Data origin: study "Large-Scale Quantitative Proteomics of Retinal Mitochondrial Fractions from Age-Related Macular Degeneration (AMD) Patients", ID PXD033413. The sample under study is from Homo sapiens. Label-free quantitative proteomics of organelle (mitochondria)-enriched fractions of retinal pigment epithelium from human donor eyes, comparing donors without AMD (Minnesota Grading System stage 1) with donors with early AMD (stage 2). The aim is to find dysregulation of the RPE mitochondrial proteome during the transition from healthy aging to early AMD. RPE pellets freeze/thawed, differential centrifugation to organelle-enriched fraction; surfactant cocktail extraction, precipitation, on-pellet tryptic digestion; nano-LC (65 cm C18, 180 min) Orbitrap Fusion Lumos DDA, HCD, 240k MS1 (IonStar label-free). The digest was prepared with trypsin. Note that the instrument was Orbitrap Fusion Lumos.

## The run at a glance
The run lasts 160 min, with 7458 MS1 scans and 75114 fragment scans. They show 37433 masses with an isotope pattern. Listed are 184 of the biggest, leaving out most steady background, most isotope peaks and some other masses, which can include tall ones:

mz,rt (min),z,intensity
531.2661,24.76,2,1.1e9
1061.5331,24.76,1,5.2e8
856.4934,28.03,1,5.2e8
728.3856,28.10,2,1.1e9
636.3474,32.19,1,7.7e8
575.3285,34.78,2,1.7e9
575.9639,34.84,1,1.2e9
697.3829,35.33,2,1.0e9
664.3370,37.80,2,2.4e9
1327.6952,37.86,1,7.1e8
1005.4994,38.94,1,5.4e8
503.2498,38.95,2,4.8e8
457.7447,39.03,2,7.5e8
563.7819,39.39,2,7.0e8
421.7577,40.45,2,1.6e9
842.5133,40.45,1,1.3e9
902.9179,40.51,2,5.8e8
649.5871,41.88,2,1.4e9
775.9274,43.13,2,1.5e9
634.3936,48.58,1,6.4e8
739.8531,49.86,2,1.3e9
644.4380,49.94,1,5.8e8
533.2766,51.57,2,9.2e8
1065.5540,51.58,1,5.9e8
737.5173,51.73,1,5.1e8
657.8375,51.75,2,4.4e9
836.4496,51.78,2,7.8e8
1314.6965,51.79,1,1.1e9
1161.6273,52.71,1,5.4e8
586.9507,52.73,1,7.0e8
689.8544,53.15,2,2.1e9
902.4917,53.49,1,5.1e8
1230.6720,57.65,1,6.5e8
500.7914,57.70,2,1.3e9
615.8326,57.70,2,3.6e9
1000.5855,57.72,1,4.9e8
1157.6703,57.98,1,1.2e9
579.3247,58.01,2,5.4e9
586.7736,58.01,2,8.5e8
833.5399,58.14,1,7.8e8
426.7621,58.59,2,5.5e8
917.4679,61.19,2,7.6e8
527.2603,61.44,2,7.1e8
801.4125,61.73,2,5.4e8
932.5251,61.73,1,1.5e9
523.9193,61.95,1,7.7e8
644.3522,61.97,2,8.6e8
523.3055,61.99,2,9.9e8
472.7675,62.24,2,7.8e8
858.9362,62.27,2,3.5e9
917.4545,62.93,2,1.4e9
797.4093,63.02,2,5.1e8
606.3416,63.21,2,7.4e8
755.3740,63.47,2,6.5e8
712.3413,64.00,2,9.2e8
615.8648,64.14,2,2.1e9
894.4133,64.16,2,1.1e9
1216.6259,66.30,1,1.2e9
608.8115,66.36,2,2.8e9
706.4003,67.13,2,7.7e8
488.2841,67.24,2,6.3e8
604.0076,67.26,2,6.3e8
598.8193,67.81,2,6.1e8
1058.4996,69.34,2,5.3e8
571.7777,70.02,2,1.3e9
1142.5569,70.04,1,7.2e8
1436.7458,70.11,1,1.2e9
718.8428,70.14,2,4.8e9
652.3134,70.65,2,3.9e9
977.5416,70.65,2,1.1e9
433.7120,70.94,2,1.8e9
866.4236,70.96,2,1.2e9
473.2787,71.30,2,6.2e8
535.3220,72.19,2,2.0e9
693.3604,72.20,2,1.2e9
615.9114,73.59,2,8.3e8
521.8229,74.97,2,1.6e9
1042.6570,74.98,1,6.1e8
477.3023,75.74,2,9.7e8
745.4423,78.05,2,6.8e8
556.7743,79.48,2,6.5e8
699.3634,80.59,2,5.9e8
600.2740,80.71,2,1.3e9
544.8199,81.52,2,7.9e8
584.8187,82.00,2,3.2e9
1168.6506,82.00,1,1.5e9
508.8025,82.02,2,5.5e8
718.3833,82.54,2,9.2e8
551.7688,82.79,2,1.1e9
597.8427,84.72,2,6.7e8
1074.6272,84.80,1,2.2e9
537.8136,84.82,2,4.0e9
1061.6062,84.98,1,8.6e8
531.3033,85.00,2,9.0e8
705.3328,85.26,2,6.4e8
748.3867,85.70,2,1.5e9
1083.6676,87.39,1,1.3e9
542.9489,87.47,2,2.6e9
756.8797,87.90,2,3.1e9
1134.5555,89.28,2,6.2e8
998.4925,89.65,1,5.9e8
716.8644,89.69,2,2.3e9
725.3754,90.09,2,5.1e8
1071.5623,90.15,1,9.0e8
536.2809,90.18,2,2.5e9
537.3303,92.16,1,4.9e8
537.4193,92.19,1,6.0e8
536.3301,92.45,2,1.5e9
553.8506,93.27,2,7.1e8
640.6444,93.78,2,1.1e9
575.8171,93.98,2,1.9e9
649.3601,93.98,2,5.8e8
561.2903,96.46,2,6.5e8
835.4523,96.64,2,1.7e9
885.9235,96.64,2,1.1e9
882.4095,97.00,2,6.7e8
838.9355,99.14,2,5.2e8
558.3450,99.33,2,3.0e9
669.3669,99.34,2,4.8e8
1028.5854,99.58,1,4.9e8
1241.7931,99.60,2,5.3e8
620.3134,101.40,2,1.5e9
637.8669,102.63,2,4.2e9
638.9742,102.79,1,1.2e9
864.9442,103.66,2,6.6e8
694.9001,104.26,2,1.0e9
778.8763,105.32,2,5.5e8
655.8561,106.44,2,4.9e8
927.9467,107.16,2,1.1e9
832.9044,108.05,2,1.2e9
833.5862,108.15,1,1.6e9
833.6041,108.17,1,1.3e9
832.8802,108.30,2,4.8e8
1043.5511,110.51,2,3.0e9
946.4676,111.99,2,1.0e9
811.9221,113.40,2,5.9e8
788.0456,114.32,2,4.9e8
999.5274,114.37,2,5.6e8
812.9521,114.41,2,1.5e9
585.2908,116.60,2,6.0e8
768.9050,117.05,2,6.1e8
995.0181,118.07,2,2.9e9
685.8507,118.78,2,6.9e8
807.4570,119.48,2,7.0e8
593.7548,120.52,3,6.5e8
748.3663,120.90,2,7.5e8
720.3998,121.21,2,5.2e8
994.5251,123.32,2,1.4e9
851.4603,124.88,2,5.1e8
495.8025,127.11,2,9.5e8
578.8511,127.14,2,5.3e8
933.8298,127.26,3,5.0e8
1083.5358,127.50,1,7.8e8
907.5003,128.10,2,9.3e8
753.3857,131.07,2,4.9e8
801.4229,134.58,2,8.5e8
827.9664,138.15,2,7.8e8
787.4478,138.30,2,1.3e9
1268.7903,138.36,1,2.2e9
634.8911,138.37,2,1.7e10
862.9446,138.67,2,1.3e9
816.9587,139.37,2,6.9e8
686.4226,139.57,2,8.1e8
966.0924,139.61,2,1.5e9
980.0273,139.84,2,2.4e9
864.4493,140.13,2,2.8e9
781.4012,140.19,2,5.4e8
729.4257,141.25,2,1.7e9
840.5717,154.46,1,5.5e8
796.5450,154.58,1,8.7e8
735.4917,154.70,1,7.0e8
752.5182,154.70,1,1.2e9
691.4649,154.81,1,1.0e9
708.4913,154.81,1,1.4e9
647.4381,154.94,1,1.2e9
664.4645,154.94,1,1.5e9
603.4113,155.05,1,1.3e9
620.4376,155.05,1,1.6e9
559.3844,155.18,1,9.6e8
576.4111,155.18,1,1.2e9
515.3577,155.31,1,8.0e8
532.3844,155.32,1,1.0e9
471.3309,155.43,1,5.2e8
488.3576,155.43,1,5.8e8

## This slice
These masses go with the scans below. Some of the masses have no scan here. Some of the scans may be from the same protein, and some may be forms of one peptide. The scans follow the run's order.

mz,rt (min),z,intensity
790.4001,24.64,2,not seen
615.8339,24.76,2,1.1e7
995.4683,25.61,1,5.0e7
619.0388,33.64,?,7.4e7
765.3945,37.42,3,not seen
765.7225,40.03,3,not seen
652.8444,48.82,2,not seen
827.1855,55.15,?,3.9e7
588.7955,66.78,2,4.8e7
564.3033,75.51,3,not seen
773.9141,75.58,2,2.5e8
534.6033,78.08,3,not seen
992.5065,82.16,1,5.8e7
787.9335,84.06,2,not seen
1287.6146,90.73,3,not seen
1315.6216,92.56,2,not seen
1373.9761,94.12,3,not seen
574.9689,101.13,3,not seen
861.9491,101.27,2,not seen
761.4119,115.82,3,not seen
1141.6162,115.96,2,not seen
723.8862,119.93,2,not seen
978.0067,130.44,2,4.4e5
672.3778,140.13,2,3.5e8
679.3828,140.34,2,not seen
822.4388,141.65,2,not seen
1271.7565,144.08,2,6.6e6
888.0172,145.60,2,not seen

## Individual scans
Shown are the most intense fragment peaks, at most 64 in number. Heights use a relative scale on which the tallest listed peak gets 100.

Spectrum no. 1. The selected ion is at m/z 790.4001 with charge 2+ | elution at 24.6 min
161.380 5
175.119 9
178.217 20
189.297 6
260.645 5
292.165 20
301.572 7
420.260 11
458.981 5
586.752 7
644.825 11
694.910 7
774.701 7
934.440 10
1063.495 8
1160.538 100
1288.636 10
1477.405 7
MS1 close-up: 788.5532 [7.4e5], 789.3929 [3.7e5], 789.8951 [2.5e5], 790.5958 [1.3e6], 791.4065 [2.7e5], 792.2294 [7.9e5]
Peak labels: 175.119 is y1 +R, 934.440 is y8, 1063.495 is y9 +E, 1160.538 is y10 +P, 1288.636 is y11 +K, 644.825 is y11++, 292.165 is b2 +KY, 420.260 is b3 +K
Match: KYKPESEELTAER
Reliability: strong
Protein: Protein disulfide-isomerase (P4HB, P07237)

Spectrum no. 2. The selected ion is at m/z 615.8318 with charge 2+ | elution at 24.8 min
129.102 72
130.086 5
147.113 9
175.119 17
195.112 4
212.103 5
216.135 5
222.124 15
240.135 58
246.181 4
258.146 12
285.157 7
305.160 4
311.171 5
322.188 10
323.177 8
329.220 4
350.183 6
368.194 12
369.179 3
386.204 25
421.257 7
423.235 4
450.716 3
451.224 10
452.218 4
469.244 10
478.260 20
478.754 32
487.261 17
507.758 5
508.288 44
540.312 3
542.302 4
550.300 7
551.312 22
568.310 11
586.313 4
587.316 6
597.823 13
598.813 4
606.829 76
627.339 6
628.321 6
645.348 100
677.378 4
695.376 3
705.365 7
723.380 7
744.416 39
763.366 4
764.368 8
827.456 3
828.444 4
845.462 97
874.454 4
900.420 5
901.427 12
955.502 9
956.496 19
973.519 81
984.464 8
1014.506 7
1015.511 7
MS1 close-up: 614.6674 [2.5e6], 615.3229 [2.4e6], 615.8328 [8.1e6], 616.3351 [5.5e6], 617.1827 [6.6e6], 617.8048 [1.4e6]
Peak labels: 175.119 is y1 +R, 322.188 is y2 +F, 421.257 is y3 +V, 508.288 is y4 +S, 645.348 is y5 +H, 323.177 is y5++, 744.416 is y6 +V, 845.462 is y7 +T, 423.235 is y7++, 973.519 is y8 +Q, 487.261 is y8++, 551.312 is y9++ +K, 258.146 is b2 +EK, 386.204 is b3 +Q, 723.380 is b6 +TVH, 305.160 is y2-NH3, 627.339 is y5-H2O, 628.321 is y5-NH3, 827.456 is y7-H2O, 828.444 is y7-NH3, 956.496 is y8-NH3, 478.260 is y8-H2O++, 478.754 is y8-NH3++, 542.302 is y9-H2O++, 240.135 is b2-H2O, 368.194 is b3-H2O, 369.179 is b3-NH3, 469.244 is b4-H2O, 568.310 is b5-H2O, 705.365 is b6-H2O, 606.829 is prec-H2O++
Match: EKQTVHSVFR
Reliability: very strong
Protein: ATP-binding cassette sub-family D member 3 (ABCD3, P28288)

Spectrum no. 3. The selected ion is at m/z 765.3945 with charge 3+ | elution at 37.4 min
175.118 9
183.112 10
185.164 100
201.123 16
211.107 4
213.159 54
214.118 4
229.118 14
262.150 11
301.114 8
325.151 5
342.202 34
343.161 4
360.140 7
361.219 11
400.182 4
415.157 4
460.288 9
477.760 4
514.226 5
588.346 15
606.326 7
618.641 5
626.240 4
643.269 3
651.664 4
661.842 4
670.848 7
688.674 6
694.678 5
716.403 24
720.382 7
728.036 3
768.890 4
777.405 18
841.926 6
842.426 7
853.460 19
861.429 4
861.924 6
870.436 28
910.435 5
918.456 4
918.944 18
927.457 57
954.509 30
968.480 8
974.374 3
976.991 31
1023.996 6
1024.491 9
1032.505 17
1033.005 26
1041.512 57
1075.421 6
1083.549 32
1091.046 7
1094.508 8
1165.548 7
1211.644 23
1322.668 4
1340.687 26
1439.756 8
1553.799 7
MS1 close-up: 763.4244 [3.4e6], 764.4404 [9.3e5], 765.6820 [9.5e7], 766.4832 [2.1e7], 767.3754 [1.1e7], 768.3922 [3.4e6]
Peak labels: 175.118 is y1 +R, 262.150 is y2 +S, 361.219 is y3 +V, 460.288 is y4 +V, 588.346 is y5 +Q, 716.403 is y6 +Q, 853.460 is y7 +H, 954.509 is y8 +T, 477.760 is y8++, 1439.756 is y12, 720.382 is y12++, 1553.799 is y13 +N, 777.405 is y13++, 841.926 is y14++ +E, 870.436 is y15++ +G, 927.457 is y16++ +N, 976.991 is y17++ +V, 651.664 is y17+++, 1041.512 is y18++ +E, 694.678 is y18+++, 1091.046 is y19++ +V, 213.159 is b2 +LV, 342.202 is b3 +E, 768.890 is y13-NH3++, 861.429 is y15-H2O++, 861.924 is y15-NH3++, 918.456 is y16-H2O++, 918.944 is y16-NH3++, 968.480 is y17-NH3++, 1032.505 is y18-H2O++, 1033.005 is y18-NH3++, 1322.668 is b12-H2O, 185.164 is a2, 201.123 is internal-VE-CO, 211.107 is internal-VE-H2O, 214.118 is internal-VN, 229.118 is internal-VE, 301.114 is internal-NGE, 325.151 is internal-EVN-H2O, 343.161 is internal-EVN, 400.182 is internal-EVNG, 415.157 is internal-NGEN, 842.426 is y14++ 13C
Match: LVEVNGENVEKETHQQVVSR
Reliability: very strong
Protein: Na(+)/H(+) exchange regulatory cofactor NHE-RF1 (NHERF1, O14745)

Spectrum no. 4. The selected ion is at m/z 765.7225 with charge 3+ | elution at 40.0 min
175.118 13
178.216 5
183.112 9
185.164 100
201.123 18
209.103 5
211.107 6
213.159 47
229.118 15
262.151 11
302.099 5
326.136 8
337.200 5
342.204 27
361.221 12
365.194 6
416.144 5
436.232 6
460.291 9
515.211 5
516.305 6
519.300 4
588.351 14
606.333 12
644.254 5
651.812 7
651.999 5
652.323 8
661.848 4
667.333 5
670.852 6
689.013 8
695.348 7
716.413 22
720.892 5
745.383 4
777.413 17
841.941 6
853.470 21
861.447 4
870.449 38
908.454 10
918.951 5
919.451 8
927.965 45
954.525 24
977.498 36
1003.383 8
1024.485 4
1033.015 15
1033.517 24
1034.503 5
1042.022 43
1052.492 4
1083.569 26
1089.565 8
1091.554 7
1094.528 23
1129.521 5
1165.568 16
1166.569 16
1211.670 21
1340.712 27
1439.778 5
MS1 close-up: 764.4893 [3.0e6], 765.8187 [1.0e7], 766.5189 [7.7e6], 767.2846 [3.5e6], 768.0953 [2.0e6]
Relative to scan 3, the neutral mass is about 0.98 Da heavier. Recurring here: that scan's y5, y6, y7, y8, y12, y13++, y14++ and y15++. Moved by the same mass, divided by the ion's charge: scan 3's y16++ to 927.965, y17++ to 977.498, y17+++ to 651.999, y18++ to 1042.022, y19++ to 1091.554.
Peak labels: 175.118 is y1 +R, 262.151 is y2 +S, 361.221 is y3 +V, 460.291 is y4 +V, 588.351 is y5 +Q, 716.413 is y6 +Q, 853.470 is y7 +H, 954.525 is y8 +T, 1083.569 is y9 +E, 1211.670 is y10 +K, 606.333 is y10++, 1340.712 is y11 +E, 670.852 is y11++, 1439.778 is y12 +V, 777.413 is y13++ +N, 841.941 is y14++ +E, 870.449 is y15++ +G, 927.965 is y16++ +N[+0.9840], 977.498 is y17++ +V, 651.999 is y17+++, 1042.022 is y18++ +E, 1091.554 is y19++ +V, 213.159 is b2 +LV, 342.204 is b3 +E, 661.848 is y11-H2O++, 861.447 is y15-H2O++, 918.951 is y16-H2O++, 919.451 is y16-NH3++, 1033.015 is y18-H2O++, 1033.517 is y18-NH3++, 185.164 is a2, 416.144 is internal-N[+0.9840]GEN
Match: LVEVN[+0.9840]GENVEKETHQQVVSR
Reliability: very strong
Protein: Na(+)/H(+) exchange regulatory cofactor NHE-RF1 (NHERF1, O14745)

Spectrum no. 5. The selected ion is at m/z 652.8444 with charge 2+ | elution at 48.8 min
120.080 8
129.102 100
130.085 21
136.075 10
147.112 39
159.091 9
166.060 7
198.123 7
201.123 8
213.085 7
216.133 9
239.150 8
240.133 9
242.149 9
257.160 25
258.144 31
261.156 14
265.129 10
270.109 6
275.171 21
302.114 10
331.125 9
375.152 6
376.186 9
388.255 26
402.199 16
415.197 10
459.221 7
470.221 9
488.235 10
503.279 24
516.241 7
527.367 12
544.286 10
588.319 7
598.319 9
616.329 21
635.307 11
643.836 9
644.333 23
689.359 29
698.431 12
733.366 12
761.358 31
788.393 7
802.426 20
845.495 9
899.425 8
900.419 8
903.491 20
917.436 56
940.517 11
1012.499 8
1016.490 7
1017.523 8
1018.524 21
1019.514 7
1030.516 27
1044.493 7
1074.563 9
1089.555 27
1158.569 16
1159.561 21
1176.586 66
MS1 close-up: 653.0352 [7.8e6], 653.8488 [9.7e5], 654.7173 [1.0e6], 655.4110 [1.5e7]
Peak labels: 147.112 is y1 +K, 275.171 is y2 +Q, 388.255 is y3 +I, 503.279 is y4 +D, 689.359 is y5 +W, 903.491 is y7 +TL, 1018.524 is y8 +D, 1089.555 is y9 +A, 1176.586 is y10 +S, 216.133 is b2 +KS, 402.199 is b4 +AD, 616.329 is b6 +TL, 917.436 is b8 +WD, 459.221 is b8++, 1030.516 is b9 +I, 1158.569 is b10 +Q, 129.102 is y1-H2O, 130.085 is y1-NH3, 257.160 is y2-H2O, 258.144 is y2-NH3, 1159.561 is y10-NH3, 198.123 is b2-H2O, 598.319 is b6-H2O, 899.425 is b8-H2O, 900.419 is b8-NH3, 1012.499 is b9-H2O, 643.836 is prec-H2O++, 644.333 is prec-NH3++, 242.149 is internal-IQ, 302.114 is internal-WD, 375.152 is internal-SADT, 415.197 is internal-LWD, 516.241 is internal-DTLW, 159.091 is imm(W)
Match: KSADTLWDIQK
Reliability: very strong
Protein: L-lactate dehydrogenase B chain (LDHB, P07195)

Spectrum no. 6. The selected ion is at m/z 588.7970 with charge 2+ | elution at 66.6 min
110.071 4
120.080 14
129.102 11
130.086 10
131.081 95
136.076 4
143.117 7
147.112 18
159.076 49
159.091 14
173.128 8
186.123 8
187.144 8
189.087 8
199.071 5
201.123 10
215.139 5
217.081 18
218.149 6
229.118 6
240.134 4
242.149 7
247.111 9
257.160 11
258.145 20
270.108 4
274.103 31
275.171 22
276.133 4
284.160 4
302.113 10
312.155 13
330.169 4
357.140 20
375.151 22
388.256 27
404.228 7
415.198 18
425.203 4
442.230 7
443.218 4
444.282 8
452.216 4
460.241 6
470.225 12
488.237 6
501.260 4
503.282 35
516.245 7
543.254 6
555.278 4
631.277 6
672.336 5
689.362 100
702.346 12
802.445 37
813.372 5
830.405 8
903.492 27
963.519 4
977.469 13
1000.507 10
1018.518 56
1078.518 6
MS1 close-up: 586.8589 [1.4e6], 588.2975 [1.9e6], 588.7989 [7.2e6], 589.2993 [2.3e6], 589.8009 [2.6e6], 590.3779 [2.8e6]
Compared with scan 5, this peptide measures about 128.09 Da lighter. Shared peaks include that scan's y1, y2, y3, y4, y5, y7 and y8. Shifted by that mass: scan 5's b4 to 274.103 (b3 here), b6 to 488.237 (b5 here).
Peak labels: 147.112 is y1 +K, 275.171 is y2 +Q, 388.256 is y3 +I, 503.282 is y4 +D, 689.362 is y5 +W, 802.445 is y6 +L, 903.492 is y7 +T, 1018.518 is y8 +D, 159.076 is b2 +SA, 274.103 is b3 +D, 375.151 is b4 +T, 488.237 is b5 +L, 129.102 is y1-H2O, 130.086 is y1-NH3, 257.160 is y2-H2O, 258.145 is y2-NH3, 672.336 is y5-NH3, 1000.507 is y8-H2O, 357.140 is b4-H2O, 470.225 is b5-H2O, 131.081 is a2, 460.241 is a5, 187.144 is internal-TL-CO, 189.087 is internal-DT-CO, 199.071 is internal-DT-H2O, 201.123 is internal-DI-CO, 215.139 is internal-TL, 217.081 is internal-DT, 229.118 is internal-DI, 242.149 is internal-IQ, 302.113 is internal-WD, 312.155 is internal-DTL-H2O, 330.169 is internal-DTL, 415.198 is internal-LWD, 516.245 is internal-DTLW, 543.254 is internal-WDIQ, 159.091 is imm(W)
Match: SADTLWDIQK
Reliability: very strong
Protein: L-lactate dehydrogenase B chain (LDHB, P07195)

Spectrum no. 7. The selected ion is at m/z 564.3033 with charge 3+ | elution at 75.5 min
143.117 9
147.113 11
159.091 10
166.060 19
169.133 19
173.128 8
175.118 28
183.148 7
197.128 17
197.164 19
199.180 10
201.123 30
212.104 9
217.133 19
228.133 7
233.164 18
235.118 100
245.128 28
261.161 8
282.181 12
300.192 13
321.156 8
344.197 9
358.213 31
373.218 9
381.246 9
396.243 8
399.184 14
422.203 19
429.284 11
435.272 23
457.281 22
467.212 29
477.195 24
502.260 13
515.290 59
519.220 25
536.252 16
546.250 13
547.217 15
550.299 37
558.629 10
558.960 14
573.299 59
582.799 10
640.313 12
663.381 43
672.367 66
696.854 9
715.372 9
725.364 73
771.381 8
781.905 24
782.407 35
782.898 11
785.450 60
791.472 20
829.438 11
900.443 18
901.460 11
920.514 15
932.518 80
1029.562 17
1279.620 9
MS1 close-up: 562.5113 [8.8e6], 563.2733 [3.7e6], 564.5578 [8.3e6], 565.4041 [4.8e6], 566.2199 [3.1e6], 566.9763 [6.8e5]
Peak labels: 175.118 is y1 +R, 435.272 is y3 +LF, 550.299 is y4 +D, 663.381 is y5 +L, 791.472 is y6 +K, 396.243 is y6++, 920.514 is y7 +E, 582.799 is y9++ +DE, 1279.620 is y10 +D, 640.313 is y10++, 696.854 is y11++ +L, 725.364 is y12++ +G, 781.905 is y13++ +I, 771.381 is b7, 900.443 is b8 +E, 282.181 is b3-NH3, 558.629 is prec-NH3+++, 558.960 is prec-NH3+++ 13C, 782.407 is y13++ 13C
Match: KIGLDDEEKLDLFR
Reliability: very strong
Protein: Unconventional myosin-VI (MYO6, Q9UM54)
Apparently also in the isolation window: VPFLVAETPR [z=2] - 197.128 is b2, 344.197 is b3, 373.218 is y3, 457.281 is b4, 502.260 is y4, 573.299 is y5, 672.367 is y6, 785.450 is y7, 932.518 is y8

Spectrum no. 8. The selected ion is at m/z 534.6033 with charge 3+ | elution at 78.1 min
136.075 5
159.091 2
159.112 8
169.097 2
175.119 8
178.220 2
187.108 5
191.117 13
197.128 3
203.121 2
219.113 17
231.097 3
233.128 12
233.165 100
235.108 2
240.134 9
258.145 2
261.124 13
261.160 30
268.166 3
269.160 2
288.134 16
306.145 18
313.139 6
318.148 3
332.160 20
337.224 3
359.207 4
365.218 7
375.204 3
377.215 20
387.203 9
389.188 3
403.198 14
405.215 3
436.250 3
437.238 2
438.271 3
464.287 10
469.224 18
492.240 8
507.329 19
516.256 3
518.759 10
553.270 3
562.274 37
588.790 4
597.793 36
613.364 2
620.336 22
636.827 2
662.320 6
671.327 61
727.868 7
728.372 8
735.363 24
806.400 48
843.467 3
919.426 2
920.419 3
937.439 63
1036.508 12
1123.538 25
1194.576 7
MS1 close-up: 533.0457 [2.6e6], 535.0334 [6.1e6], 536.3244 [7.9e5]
Peak labels: 175.119 is y1 +R, 377.215 is y3 +TT, 492.240 is y4 +D, 620.336 is y5 +K, 735.363 is y6 +D, 806.400 is y7 +A, 937.439 is y8 +M, 469.224 is y8++, 1036.508 is y9 +V, 518.759 is y9++, 1123.538 is y10 +S, 562.274 is y10++, 1194.576 is y11 +A, 597.793 is y11++, 671.327 is y12++ +F, 727.868 is y13++ +L, 261.160 is b2 +FL, 359.207 is y3-H2O, 919.426 is y8-H2O, 920.419 is y8-NH3, 553.270 is y10-H2O++, 588.790 is y11-H2O++, 662.320 is y12-H2O++, 233.165 is a2, 159.112 is internal-SV-CO, 169.097 is internal-SV-H2O, 187.108 is internal-SV, 191.117 is internal-FA-CO, 219.113 is internal-FA, 240.134 is internal-ASV-H2O, 258.145 is internal-ASV, 288.134 is internal-FAS-H2O, 306.145 is internal-FAS, 318.148 is internal-SVM, 389.188 is internal-ASVM, 405.215 is internal-FASV, 728.372 is y13++ 13C
Match: FLFASVMADKDTTR
Reliability: very strong
Protein: Sortilin (SORT1, Q99523)

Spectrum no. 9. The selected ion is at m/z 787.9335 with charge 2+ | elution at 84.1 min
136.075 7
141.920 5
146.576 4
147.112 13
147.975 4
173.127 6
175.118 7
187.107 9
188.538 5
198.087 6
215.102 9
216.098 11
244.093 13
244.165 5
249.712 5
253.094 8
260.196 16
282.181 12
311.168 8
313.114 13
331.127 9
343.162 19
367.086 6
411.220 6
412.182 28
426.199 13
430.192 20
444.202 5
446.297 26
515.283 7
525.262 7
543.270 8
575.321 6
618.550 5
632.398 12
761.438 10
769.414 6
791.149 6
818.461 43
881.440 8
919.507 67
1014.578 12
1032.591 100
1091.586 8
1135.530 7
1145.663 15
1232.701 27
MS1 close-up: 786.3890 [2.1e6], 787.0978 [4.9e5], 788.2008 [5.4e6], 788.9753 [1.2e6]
Peak labels: 147.112 is y1 +K, 260.196 is y2 +I, 446.297 is y4 +SV, 632.398 is y6 +SV, 761.438 is y7 +E, 818.461 is y8 +G, 919.507 is y9 +T, 1032.591 is y10 +L, 1145.663 is y11 +I, 1232.701 is y12 +S, 215.102 is b2 +VD, 343.162 is b3 +Q, 430.192 is b4 +S, 543.270 is b5 +I, 1014.578 is y10-H2O, 412.182 is b4-H2O, 525.262 is b5-H2O, 187.107 is a2, 515.283 is a5, 198.087 is internal-QS-H2O, 216.098 is internal-QS, 244.093 is internal-DQ
Match: VDQSILTGESVSVIK
Reliability: very strong
Protein: Sarcoplasmic/endoplasmic reticulum calcium ATPase 2 (ATP2A2, P16615) (or a close relative)

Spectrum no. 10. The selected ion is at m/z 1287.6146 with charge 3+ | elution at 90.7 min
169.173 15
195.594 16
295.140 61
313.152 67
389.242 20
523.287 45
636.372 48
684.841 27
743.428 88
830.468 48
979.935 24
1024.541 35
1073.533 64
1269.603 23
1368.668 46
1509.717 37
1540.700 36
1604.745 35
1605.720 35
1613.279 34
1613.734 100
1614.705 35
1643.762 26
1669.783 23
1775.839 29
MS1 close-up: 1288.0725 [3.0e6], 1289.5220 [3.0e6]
Peak labels: 389.242 is y3 +LEK, 743.428 is y7, 830.468 is y8 +S, 1024.541 is y10 +GH, 1368.668 is y14, 684.841 is y14++, 1669.783 is y31++, 313.152 is b3 +PSQ, 523.287 is b5 +PL, 636.372 is b6 +L, 295.140 is b3-H2O
Match: PSQPLLPQHSSLETQLFC[+57.0215]EQGDGGTEGHSPSGILEK
Reliability: strong
Protein: Band 3 anion transport protein (SLC4A1, P02730)

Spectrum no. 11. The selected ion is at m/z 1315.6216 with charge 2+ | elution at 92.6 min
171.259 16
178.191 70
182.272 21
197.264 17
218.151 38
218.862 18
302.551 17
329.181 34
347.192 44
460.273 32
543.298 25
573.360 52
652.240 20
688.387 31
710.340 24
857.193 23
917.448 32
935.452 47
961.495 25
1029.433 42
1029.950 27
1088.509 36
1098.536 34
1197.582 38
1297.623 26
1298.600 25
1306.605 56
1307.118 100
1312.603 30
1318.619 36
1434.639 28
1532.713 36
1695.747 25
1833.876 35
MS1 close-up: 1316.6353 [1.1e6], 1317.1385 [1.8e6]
Peak labels: 218.151 is y2 +AK, 347.192 is y3 +E, 460.273 is y4 +I, 573.360 is y5 +L, 688.387 is y6 +D, 961.495 is y8 +C[+57.0215]I, 1318.619 is y11 +NQD, 1532.713 is y13 +VD, 1695.747 is y14 +Y, 935.452 is b9, 1098.536 is b10 +Y, 1197.582 is b11 +V, 1312.603 is b12 +D, 1029.433 is b18++, 329.181 is y3-H2O, 917.448 is b9-H2O, 1306.605 is prec-H2O++, 1307.118 is prec-NH3++
Match: EGLGVNEVHYVDNQDC[+57.0215]IDLIEAK
Reliability: strong
Protein: Unconventional myosin-VI (MYO6, Q9UM54)

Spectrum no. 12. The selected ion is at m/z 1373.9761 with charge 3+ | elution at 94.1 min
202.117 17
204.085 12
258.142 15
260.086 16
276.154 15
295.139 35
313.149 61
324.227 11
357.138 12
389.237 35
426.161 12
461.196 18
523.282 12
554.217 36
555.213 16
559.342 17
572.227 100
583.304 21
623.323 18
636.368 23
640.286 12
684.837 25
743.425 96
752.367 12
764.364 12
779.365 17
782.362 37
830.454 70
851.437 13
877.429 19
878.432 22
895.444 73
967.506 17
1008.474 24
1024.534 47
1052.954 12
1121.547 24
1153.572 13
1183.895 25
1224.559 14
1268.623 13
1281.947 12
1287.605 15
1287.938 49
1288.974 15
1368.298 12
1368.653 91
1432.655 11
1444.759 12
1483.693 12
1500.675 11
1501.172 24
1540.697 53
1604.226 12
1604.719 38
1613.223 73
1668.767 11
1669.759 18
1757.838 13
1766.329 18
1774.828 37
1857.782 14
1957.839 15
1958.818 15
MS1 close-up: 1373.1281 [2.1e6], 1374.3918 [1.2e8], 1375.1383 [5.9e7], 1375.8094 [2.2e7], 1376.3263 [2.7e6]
Relative to scan 10, this peptide measures about 259.08 Da heavier. Shared peaks include that scan's y3, y7, y8, y10, y14, y14++ and y31++. Moved by the same mass: that scan's b3 to 572.227 (b6 here), b5 to 782.362 (b8 here), b6 to 895.444 (b9 here).
Peak labels: 276.154 is y2 +EK, 389.237 is y3 +L, 559.342 is y5 +GI, 743.425 is y7 +PS, 830.454 is y8 +S, 967.506 is y9 +H, 1024.534 is y10 +G, 1153.572 is y11 +E, 1368.653 is y14 +GGT, 684.837 is y14++, 1483.693 is y15 +D, 1540.697 is y16 +G, 1668.767 is y17 +Q, 1957.839 is y19 +C[+57.0215]E, 1052.954 is y20++ +F, 1500.675 is y28++, 1613.223 is y30++ +PQ, 1669.759 is y31++ +L, 1287.605 is y36+++, 260.086 is b3 +SGD, 357.138 is b4 +P, 572.227 is b6 +SQ, 782.362 is b8 +PL, 895.444 is b9 +L, 1774.828 is b17, 258.142 is y2-H2O, 1604.226 is y30-H2O++, 1604.719 is y30-NH3++, 1766.329 is y33-NH3++, 426.161 is b5-H2O, 554.217 is b6-H2O, 877.429 is b9-H2O, 1757.838 is b17-NH3, 1368.298 is prec-NH3+++, 295.139 is internal-PSQ-H2O, 313.149 is internal-PSQ, 324.227 is internal-PLL, 523.282 is internal-PSQPL, 636.368 is internal-PSQPLL, 1287.938 is y36+++ 13C, 1501.172 is y28++ 13C
Match: SGDPSQPLLPQHSSLETQLFC[+57.0215]EQGDGGTEGHSPSGILEK
Reliability: very strong
Protein: Band 3 anion transport protein (SLC4A1, P02730)

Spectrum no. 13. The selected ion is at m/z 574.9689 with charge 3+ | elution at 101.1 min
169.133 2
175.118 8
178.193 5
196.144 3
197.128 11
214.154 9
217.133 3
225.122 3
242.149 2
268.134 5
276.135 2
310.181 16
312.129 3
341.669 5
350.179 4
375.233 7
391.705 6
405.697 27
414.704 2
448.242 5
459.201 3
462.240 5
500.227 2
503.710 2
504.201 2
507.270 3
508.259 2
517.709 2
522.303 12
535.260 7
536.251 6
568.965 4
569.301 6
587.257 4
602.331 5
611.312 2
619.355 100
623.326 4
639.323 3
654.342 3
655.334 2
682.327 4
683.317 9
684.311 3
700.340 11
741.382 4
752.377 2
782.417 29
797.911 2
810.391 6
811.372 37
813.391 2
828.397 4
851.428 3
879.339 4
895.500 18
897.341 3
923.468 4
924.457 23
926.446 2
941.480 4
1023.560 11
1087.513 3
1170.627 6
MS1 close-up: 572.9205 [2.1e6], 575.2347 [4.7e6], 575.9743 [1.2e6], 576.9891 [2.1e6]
Peak labels: 175.118 is y1 +R, 375.233 is y3 +SL, 522.303 is y4 +F, 619.355 is y5 +P, 310.181 is y5++, 782.417 is y6 +Y, 895.500 is y7 +I, 1023.560 is y8 +Q, 1170.627 is y9 +F, 654.342 is y10++ +H, 741.382 is y12++ +SS, 242.149 is b2 +QL, 700.340 is b6, 828.397 is b7 +Q, 414.704 is b7++, 941.480 is b8 +I, 602.331 is y5-NH3, 225.122 is b2-NH3, 535.260 is b5-H2O, 268.134 is b5-H2O++, 682.327 is b6-H2O, 683.317 is b6-NH3, 341.669 is b6-H2O++, 810.391 is b7-H2O, 811.372 is b7-NH3, 405.697 is b7-H2O++, 923.468 is b8-H2O, 924.457 is b8-NH3, 462.240 is b8-H2O++, 1087.513 is b9-NH3, 214.154 is a2, 568.965 is prec-H2O+++, 276.135 is internal-FQ, 312.129 is internal-SSH, 459.201 is internal-SSHF, 500.227 is internal-SHFQ, 569.301 is prec-H2O+++ 13C
Match: QLSSHFQIYPFSLR
Reliability: very strong
Protein: Ethanolaminephosphotransferase 1 (SELENOI, Q9C0D9)

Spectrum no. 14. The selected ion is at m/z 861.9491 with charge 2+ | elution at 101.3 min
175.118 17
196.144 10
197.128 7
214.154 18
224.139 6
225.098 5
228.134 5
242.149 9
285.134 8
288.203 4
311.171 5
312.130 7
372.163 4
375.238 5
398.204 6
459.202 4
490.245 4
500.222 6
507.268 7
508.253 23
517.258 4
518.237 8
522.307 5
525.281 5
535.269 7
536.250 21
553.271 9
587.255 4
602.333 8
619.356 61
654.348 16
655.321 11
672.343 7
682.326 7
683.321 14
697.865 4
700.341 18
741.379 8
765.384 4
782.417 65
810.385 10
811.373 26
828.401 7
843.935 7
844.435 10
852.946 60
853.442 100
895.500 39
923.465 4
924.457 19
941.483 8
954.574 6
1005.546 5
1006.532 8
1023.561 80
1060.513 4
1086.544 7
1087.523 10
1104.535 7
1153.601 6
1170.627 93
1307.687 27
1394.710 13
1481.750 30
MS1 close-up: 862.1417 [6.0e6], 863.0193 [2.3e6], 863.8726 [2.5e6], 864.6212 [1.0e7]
Same neutral mass as scan 13, at another charge and at about the same time. The peaks in common include scan 13's y4, y5, y6, y7, y8, y9, y10++ and y12++.
Peak labels: 175.118 is y1 +R, 288.203 is y2 +L, 375.238 is y3 +S, 522.307 is y4 +F, 619.356 is y5 +P, 782.417 is y6 +Y, 895.500 is y7 +I, 1023.561 is y8 +Q, 1170.627 is y9 +F, 1307.687 is y10 +H, 654.348 is y10++, 1394.710 is y11 +S, 697.865 is y11++, 1481.750 is y12 +S, 741.379 is y12++, 242.149 is b2 +QL, 553.271 is b5 +SSH, 700.341 is b6 +F, 828.401 is b7 +Q, 941.483 is b8 +I, 1104.535 is b9 +Y, 602.333 is y5-NH3, 1005.546 is y8-H2O, 1006.532 is y8-NH3, 1153.601 is y9-NH3, 224.139 is b2-H2O, 311.171 is b3-H2O, 398.204 is b4-H2O, 536.250 is b5-NH3, 682.326 is b6-H2O, 810.385 is b7-H2O, 811.373 is b7-NH3, 923.465 is b8-H2O, 924.457 is b8-NH3, 1086.544 is b9-H2O, 1087.523 is b9-NH3, 214.154 is a2, 672.343 is a6, 852.946 is prec-H2O++, 853.442 is prec-NH3++, 225.098 is internal-SH, 285.134 is internal-HF, 312.130 is internal-SSH, 372.163 is internal-SHF, 500.222 is internal-SHFQ
Match: QLSSHFQIYPFSLR
Reliability: very strong
Protein: Ethanolaminephosphotransferase 1 (SELENOI, Q9C0D9)

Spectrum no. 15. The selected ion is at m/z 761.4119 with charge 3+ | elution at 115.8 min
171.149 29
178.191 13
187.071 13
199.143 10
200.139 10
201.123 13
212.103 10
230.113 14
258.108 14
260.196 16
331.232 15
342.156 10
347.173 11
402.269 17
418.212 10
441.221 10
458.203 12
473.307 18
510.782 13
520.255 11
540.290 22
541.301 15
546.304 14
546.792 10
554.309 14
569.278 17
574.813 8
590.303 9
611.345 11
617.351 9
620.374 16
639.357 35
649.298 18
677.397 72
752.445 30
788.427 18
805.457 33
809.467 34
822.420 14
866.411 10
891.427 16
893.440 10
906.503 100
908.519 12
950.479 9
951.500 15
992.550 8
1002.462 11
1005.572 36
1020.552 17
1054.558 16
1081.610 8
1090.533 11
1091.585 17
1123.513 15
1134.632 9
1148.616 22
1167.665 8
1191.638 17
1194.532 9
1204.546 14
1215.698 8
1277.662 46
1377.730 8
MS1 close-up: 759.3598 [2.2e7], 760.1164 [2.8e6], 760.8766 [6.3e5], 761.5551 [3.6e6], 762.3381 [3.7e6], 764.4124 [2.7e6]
Peak labels: 260.196 is y2 +LK, 331.232 is y3 +A, 402.269 is y4 +A, 473.307 is y5 +A, 620.374 is y6 +F, 677.397 is y7 +G, 805.457 is y8 +Q, 1005.572 is y10 +VT, 1191.638 is y12 +GE, 199.143 is b2 +VV, 540.290 is b5 +GFH, 639.357 is b6 +V, 752.445 is b7 +L, 809.467 is b8 +G, 906.503 is b9 +P, 1020.552 is b10 +N, 510.782 is b10++, 1091.585 is b11 +A, 546.304 is b11++, 1148.616 is b12 +G, 574.813 is b12++, 1277.662 is b13 +E, 788.427 is y8-NH3, 171.149 is a2, 187.071 is internal-GE, 201.123 is internal-VT, 212.103 is internal-PN, 230.113 is internal-TQ, 258.108 is internal-AGE, 342.156 is internal-GFH, 347.173 is internal-GFAA, 441.221 is internal-VGFH
Match: VVGFHVLGPNAGEVTQGFAAALK
Reliability: very strong
Protein: Thioredoxin reductase 1, cytoplasmic (TXNRD1, Q16881)

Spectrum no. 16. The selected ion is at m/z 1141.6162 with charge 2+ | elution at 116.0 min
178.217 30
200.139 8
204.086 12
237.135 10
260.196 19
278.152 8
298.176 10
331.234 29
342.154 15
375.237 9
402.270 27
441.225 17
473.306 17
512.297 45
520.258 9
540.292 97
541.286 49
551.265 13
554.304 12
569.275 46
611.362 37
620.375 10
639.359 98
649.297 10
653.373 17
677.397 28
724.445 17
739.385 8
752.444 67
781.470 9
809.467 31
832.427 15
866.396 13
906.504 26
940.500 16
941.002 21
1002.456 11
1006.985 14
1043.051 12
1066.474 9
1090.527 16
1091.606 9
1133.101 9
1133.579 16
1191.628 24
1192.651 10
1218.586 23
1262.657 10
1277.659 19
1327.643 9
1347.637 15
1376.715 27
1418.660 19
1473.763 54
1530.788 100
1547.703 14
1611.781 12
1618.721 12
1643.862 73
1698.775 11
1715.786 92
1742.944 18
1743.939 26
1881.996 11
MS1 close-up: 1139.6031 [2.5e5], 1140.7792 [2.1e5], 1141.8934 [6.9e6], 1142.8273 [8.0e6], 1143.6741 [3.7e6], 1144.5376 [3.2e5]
The same neutral mass as scan 15, at another charge and at about the same time. The peaks in common include scan 15's b13, y2, y3, y4, y5, y6, y7 and y12.
Peak labels: 260.196 is y2 +LK, 331.234 is y3 +A, 402.270 is y4 +A, 473.306 is y5 +A, 620.375 is y6 +F, 677.397 is y7 +G, 1191.628 is y12, 1262.657 is y13 +A, 1473.763 is y15 +PN, 1530.788 is y16 +G, 1643.862 is y17 +L, 1742.944 is y18 +V, 940.500 is y19++ +H, 540.292 is b5, 639.359 is b6 +V, 752.444 is b7 +L, 809.467 is b8 +G, 906.504 is b9 +P, 1091.606 is b11 +NA, 1277.659 is b13 +GE, 1376.715 is b14 +V, 739.385 is b15++ +T, 512.297 is a5, 611.362 is a6, 724.445 is a7, 781.470 is a8, 1133.101 is prec-NH3++, 237.135 is internal-HV, 342.154 is internal-GFH, 441.225 is internal-VGFH, 941.002 is y19++ 13C, 1743.939 is y18 13C
Match: VVGFHVLGPNAGEVTQGFAAALK
Reliability: very strong
Protein: Thioredoxin reductase 1, cytoplasmic (TXNRD1, Q16881)

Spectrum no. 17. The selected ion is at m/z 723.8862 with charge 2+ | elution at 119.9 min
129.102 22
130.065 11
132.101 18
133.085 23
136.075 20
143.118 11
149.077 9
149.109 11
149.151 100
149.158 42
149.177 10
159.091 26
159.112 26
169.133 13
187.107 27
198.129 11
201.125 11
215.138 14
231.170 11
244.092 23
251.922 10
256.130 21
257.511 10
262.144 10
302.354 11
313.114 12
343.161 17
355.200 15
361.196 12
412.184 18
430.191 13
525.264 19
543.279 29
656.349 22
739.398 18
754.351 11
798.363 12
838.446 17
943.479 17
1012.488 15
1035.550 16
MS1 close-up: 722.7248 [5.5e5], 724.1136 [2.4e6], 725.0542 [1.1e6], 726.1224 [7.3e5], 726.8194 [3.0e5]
Relative to scan 9, the neutral mass is about 128.09 Da lighter. The peaks in common include that scan's b3, b4 and b5. Moved by the same mass: scan 9's y2 to 132.101 (y1 here).
Peak labels: 132.101 is y1 +I, 231.170 is y2 +V, 343.161 is b3 +VDQ, 430.191 is b4 +S, 543.279 is b5 +I, 656.349 is b6 +L, 943.479 is b9 +TGE, 412.184 is b4-H2O, 525.264 is b5-H2O, 739.398 is b7-H2O, 1012.488 is b10-H2O, 187.107 is a2
Match: VDQSILTGESVSVI
Reliability: very strong
Protein: Sarcoplasmic/endoplasmic reticulum calcium ATPase 2 (ATP2A2, P16615) (or a close relative)

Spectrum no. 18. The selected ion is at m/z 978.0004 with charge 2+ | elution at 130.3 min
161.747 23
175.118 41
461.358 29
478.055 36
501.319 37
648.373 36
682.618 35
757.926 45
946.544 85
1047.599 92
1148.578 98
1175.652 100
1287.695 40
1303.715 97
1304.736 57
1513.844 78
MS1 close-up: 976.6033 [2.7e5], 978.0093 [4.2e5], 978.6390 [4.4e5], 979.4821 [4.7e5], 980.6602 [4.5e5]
Peak labels: 175.118 is y1 +R, 501.319 is y5, 648.373 is y6 +F, 946.544 is y9 +GQL, 1047.599 is y10 +T, 1175.652 is y11 +Q, 1303.715 is y12 +Q, 1513.844 is y14 +PL
Match: GGPDDPLQQTGQLFGGLVR
Reliability: strong
Protein: Band 3 anion transport protein (SLC4A1, P02730)

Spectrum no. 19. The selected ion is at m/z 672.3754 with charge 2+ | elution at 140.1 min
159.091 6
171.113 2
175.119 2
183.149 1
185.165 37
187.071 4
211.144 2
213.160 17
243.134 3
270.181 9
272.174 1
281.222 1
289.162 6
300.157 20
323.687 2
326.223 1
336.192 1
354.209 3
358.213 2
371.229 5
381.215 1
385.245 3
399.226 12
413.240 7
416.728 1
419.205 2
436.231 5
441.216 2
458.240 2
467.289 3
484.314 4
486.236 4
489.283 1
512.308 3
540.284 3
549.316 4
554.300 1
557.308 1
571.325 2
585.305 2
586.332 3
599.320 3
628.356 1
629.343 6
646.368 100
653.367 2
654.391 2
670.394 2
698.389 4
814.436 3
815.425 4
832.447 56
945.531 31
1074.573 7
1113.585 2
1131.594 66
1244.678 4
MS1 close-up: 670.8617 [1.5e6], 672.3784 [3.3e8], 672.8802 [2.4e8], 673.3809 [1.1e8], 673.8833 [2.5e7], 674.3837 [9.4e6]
Peak labels: 175.119 is y1 +R, 289.162 is y3 +GG, 436.231 is y4 +F, 549.316 is y5 +L, 646.368 is y6 +P, 323.687 is y6++, 832.447 is y7 +W, 416.728 is y7++, 945.531 is y8 +L, 1074.573 is y9 +E, 1131.594 is y10 +G, 1244.678 is y11 +L, 213.160 is b2 +VL, 270.181 is b3 +G, 399.226 is b4 +E, 512.308 is b5 +L, 698.389 is b6 +W, 419.205 is y4-NH3, 629.343 is y6-NH3, 815.425 is y7-NH3, 1113.585 is y10-H2O, 381.215 is b4-H2O, 185.165 is a2, 371.229 is a4, 484.314 is a5, 670.394 is a6, 171.113 is internal-LG, 183.149 is internal-PL-CO, 187.071 is internal-GE, 211.144 is internal-PL, 243.134 is internal-EL, 300.157 is internal-LGE, 358.213 is internal-PLF, 413.240 is internal-LGEL, 486.236 is internal-GELW, 159.091 is imm(W)
Match: VLGELWPLFGGR
Reliability: very strong
Protein: ATP-binding cassette sub-family D member 3 (ABCD3, P28288)

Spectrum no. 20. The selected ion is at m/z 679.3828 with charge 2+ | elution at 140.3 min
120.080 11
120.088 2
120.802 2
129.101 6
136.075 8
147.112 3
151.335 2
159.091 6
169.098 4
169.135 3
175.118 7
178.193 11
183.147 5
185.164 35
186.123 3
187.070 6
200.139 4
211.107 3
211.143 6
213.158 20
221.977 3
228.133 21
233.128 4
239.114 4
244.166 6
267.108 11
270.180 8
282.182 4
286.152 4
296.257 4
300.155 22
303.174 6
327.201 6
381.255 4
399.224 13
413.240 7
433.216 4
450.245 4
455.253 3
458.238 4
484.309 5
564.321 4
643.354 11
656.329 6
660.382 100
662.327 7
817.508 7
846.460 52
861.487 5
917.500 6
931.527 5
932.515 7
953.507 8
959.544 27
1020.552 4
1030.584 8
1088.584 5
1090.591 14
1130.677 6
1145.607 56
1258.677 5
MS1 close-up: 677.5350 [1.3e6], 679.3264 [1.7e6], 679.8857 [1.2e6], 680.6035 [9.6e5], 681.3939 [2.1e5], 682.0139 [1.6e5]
Against scan 19, the neutral mass is about 14.01 Da heavier. Recurring here: that scan's b2, b3 and b4. Shifted by that mass: that scan's y3 to 303.174, y4 to 450.245, y6 to 660.382, y7 to 846.460, y8 to 959.544.
Peak labels: 303.174 is y3 +GGR[+14.0157], 450.245 is y4 +F, 660.382 is y6 +PL, 846.460 is y7 +W, 959.544 is y8 +L, 1088.584 is y9 +E, 1145.607 is y10 +G, 1258.677 is y11 +L, 213.158 is b2 +VL, 270.180 is b3 +G, 399.224 is b4 +E, 286.152 is y3-NH3, 433.216 is y4-NH3, 643.354 is y6-NH3, 185.164 is a2, 183.147 is internal-PL-CO, 187.070 is internal-GE, 211.143 is internal-PL, 300.155 is internal-LGE, 413.240 is internal-LGEL, 120.080 is imm(F), 159.091 is imm(W)
Match: VLGELWPLFGGR[+14.0157]
Reliability: weak
Protein: ATP-binding cassette sub-family D member 3 (ABCD3, P28288), if the peptide is right

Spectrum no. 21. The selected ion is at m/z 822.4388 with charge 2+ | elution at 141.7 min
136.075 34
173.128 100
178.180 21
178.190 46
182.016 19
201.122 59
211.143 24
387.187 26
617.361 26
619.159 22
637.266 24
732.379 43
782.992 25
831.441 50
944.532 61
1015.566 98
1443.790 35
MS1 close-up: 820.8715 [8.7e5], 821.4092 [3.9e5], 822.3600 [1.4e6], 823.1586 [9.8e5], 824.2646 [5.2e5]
Peak labels: 617.361 is y5, 732.379 is y6 +D, 831.441 is y7 +V, 944.532 is y8 +L, 1015.566 is y9 +A, 201.122 is b2 +SL, 387.187 is b4 +AD, 173.128 is a2
Match: SLADELALVDVLE[+14.0157]DK
Reliability: weak
Alternatives: SLADELALVDVLED[+14.0157]K (very weak); SLADELALVD[+14.0157]VLEDK (very weak)
Protein: L-lactate dehydrogenase B chain (LDHB, P07195)

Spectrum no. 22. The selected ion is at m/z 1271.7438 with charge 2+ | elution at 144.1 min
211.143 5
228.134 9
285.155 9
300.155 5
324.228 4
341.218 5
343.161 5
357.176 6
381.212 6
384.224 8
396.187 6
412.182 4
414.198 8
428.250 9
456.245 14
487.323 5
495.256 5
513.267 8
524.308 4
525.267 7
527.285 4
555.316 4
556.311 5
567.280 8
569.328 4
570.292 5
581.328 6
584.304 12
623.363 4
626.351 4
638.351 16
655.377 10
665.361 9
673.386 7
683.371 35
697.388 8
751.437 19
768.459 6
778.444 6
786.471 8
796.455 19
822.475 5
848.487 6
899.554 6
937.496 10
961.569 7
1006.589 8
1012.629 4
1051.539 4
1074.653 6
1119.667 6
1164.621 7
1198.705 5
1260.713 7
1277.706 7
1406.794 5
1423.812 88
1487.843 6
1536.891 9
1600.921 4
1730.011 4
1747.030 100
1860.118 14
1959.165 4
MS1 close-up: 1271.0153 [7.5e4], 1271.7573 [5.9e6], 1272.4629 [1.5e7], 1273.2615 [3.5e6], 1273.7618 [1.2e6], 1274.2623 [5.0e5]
Peak labels: 487.323 is y4, 673.386 is y6 +AD, 786.471 is y7 +I, 899.554 is y8 +I, 1012.629 is y9 +I, 1198.705 is y11 +GE, 1423.812 is y14 +PGA, 1536.891 is y15 +I, 1747.030 is y17 +PL, 1860.118 is y18 +I, 300.155 is b3 +GIE, 357.176 is b4 +G, 456.245 is b5 +V, 584.304 is b6 +Q, 683.371 is b7 +V, 796.455 is b8 +I, 1006.589 is b10 +PL, 1119.667 is b11 +I, 655.377 is y6-H2O, 768.459 is y7-H2O, 1406.794 is y14-NH3, 1730.011 is y17-NH3, 567.280 is b6-NH3, 665.361 is b7-H2O, 778.444 is b8-H2O, 428.250 is a5, 556.311 is a6, 211.143 is internal-IP, 228.134 is internal-VQ, 285.155 is internal-GVQ, 324.228 is internal-IPL, 341.218 is internal-QVI, 343.161 is internal-DNI, 384.224 is internal-GVQV, 412.182 is internal-PGAGE, 414.198 is internal-EGVQ, 525.267 is internal-PGAGEI
Match: GIEGVQVIPLIPGAGEIIIADNIIK
Reliability: very strong
Protein: ATP-binding cassette sub-family D member 3 (ABCD3, P28288)

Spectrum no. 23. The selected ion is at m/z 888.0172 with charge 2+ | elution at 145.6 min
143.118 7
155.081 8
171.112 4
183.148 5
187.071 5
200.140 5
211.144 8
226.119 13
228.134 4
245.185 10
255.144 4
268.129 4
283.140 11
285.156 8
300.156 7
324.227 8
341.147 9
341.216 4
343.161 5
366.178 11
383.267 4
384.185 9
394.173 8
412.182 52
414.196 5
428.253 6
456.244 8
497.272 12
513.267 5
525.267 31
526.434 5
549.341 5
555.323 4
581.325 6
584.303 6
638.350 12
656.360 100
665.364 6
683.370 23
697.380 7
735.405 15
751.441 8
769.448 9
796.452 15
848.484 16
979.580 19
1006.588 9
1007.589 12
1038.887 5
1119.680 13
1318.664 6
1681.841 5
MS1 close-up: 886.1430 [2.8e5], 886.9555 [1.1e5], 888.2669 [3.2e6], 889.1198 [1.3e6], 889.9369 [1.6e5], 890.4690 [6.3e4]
Against scan 22, the neutral mass is about 767.45 Da lighter. The peaks in common include that scan's b3, b5, b6, b7, b8, b10 and b11. Shifted by that mass: that scan's y14 to 656.360 (y7 here), y15 to 769.448 (y8 here), y17 to 979.580 (y10 here).
Peak labels: 245.185 is y2 +II, 656.360 is y7, 769.448 is y8 +I, 979.580 is y10 +PL, 171.112 is b2 +GI, 300.156 is b3 +E, 456.244 is b5 +GV, 584.303 is b6 +Q, 683.370 is b7 +V, 796.452 is b8 +I, 1006.588 is b10 +PL, 1119.680 is b11 +I, 638.350 is y7-H2O, 751.441 is y8-H2O, 665.364 is b7-H2O, 143.118 is a2, 428.253 is a5, 155.081 is internal-PG, 183.148 is internal-IP-CO, 187.071 is internal-EG, 200.140 is internal-VQ-CO, 211.144 is internal-IP, 226.119 is internal-PGA, 228.134 is internal-VQ, 283.140 is internal-PGAG, 285.156 is internal-GVQ, 324.227 is internal-IPL, 341.216 is internal-QVI, 412.182 is internal-PGAGE, 414.196 is internal-EGVQ, 525.267 is internal-PGAGEI, 549.341 is internal-PLIPGA
Match: GIEGVQVIPLIPGAGEII
Reliability: very strong
Protein: ATP-binding cassette sub-family D member 3 (ABCD3, P28288)

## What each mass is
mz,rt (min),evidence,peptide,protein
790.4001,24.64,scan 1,KYKPESEELTAER,P4HB
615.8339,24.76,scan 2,EKQTVHSVFR,ABCD3
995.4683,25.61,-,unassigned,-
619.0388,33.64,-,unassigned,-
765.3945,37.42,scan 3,LVEVNGENVEKETHQQVVSR,NHERF1
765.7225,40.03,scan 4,LVEVN[+0.9840]GENVEKETHQQVVSR,NHERF1
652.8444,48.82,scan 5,KSADTLWDIQK,LDHB
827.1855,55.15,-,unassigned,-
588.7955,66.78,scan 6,SADTLWDIQK,LDHB
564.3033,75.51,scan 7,KIGLDDEEKLDLFR,MYO6
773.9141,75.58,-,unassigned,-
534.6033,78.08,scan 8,FLFASVMADKDTTR,SORT1
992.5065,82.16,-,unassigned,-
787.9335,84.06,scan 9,VDQSILTGESVSVIK,ATP2A2 (or a close relative)
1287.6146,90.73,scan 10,PSQPLLPQHSSLETQLFC[+57.0215]EQGDGGTEGHSPSGILEK,SLC4A1
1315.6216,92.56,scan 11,EGLGVNEVHYVDNQDC[+57.0215]IDLIEAK,MYO6
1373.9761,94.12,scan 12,SGDPSQPLLPQHSSLETQLFC[+57.0215]EQGDGGTEGHSPSGILEK,SLC4A1
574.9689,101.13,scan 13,QLSSHFQIYPFSLR,SELENOI
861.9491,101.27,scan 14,QLSSHFQIYPFSLR,SELENOI
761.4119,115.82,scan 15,VVGFHVLGPNAGEVTQGFAAALK,TXNRD1
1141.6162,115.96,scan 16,VVGFHVLGPNAGEVTQGFAAALK,TXNRD1
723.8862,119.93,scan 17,VDQSILTGESVSVI,ATP2A2 (or a close relative)
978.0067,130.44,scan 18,GGPDDPLQQTGQLFGGLVR,SLC4A1
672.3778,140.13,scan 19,VLGELWPLFGGR,ABCD3
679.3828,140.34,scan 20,VLGELWPLFGGR[+14.0157] (uncertain),"ABCD3, if the peptide is right"
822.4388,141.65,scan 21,SLADELALVDVLE[+14.0157]DK (site uncertain),LDHB
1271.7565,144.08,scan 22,GIEGVQVIPLIPGAGEIIIADNIIK,ABCD3
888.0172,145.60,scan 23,GIEGVQVIPLIPGAGEII,ABCD3

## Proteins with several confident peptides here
- Scans 2, 19, 22 and 23: 4 peptides of ATP-binding cassette sub-family D member 3 (ABCD3, P28288). These scans cover residues 288-297, 417-441 and 485-496 of its 659 residues. Scan 20 may belong here too.
- Scans 5, 6 and 21: 3 peptides of L-lactate dehydrogenase B chain (LDHB, P07195). These scans cover residues 44-58 and 319-329 of its 334 residues.
- Scans 7 and 11: 2 peptides of Unconventional myosin-VI (MYO6, Q9UM54). These scans cover residues 326-339 and 499-521 of its 1294 residues.
- Scans 9 and 17: 2 peptides of Sarcoplasmic/endoplasmic reticulum calcium ATPase 2 (ATP2A2, P16615). These scans cover residues 175-189 of its 1042 residues. Each could also come from a close relative.
- Scans 10, 12 and 18: 3 peptides of Band 3 anion transport protein (SLC4A1, P02730). These scans cover residues 181-219 and 366-384 of its 911 residues.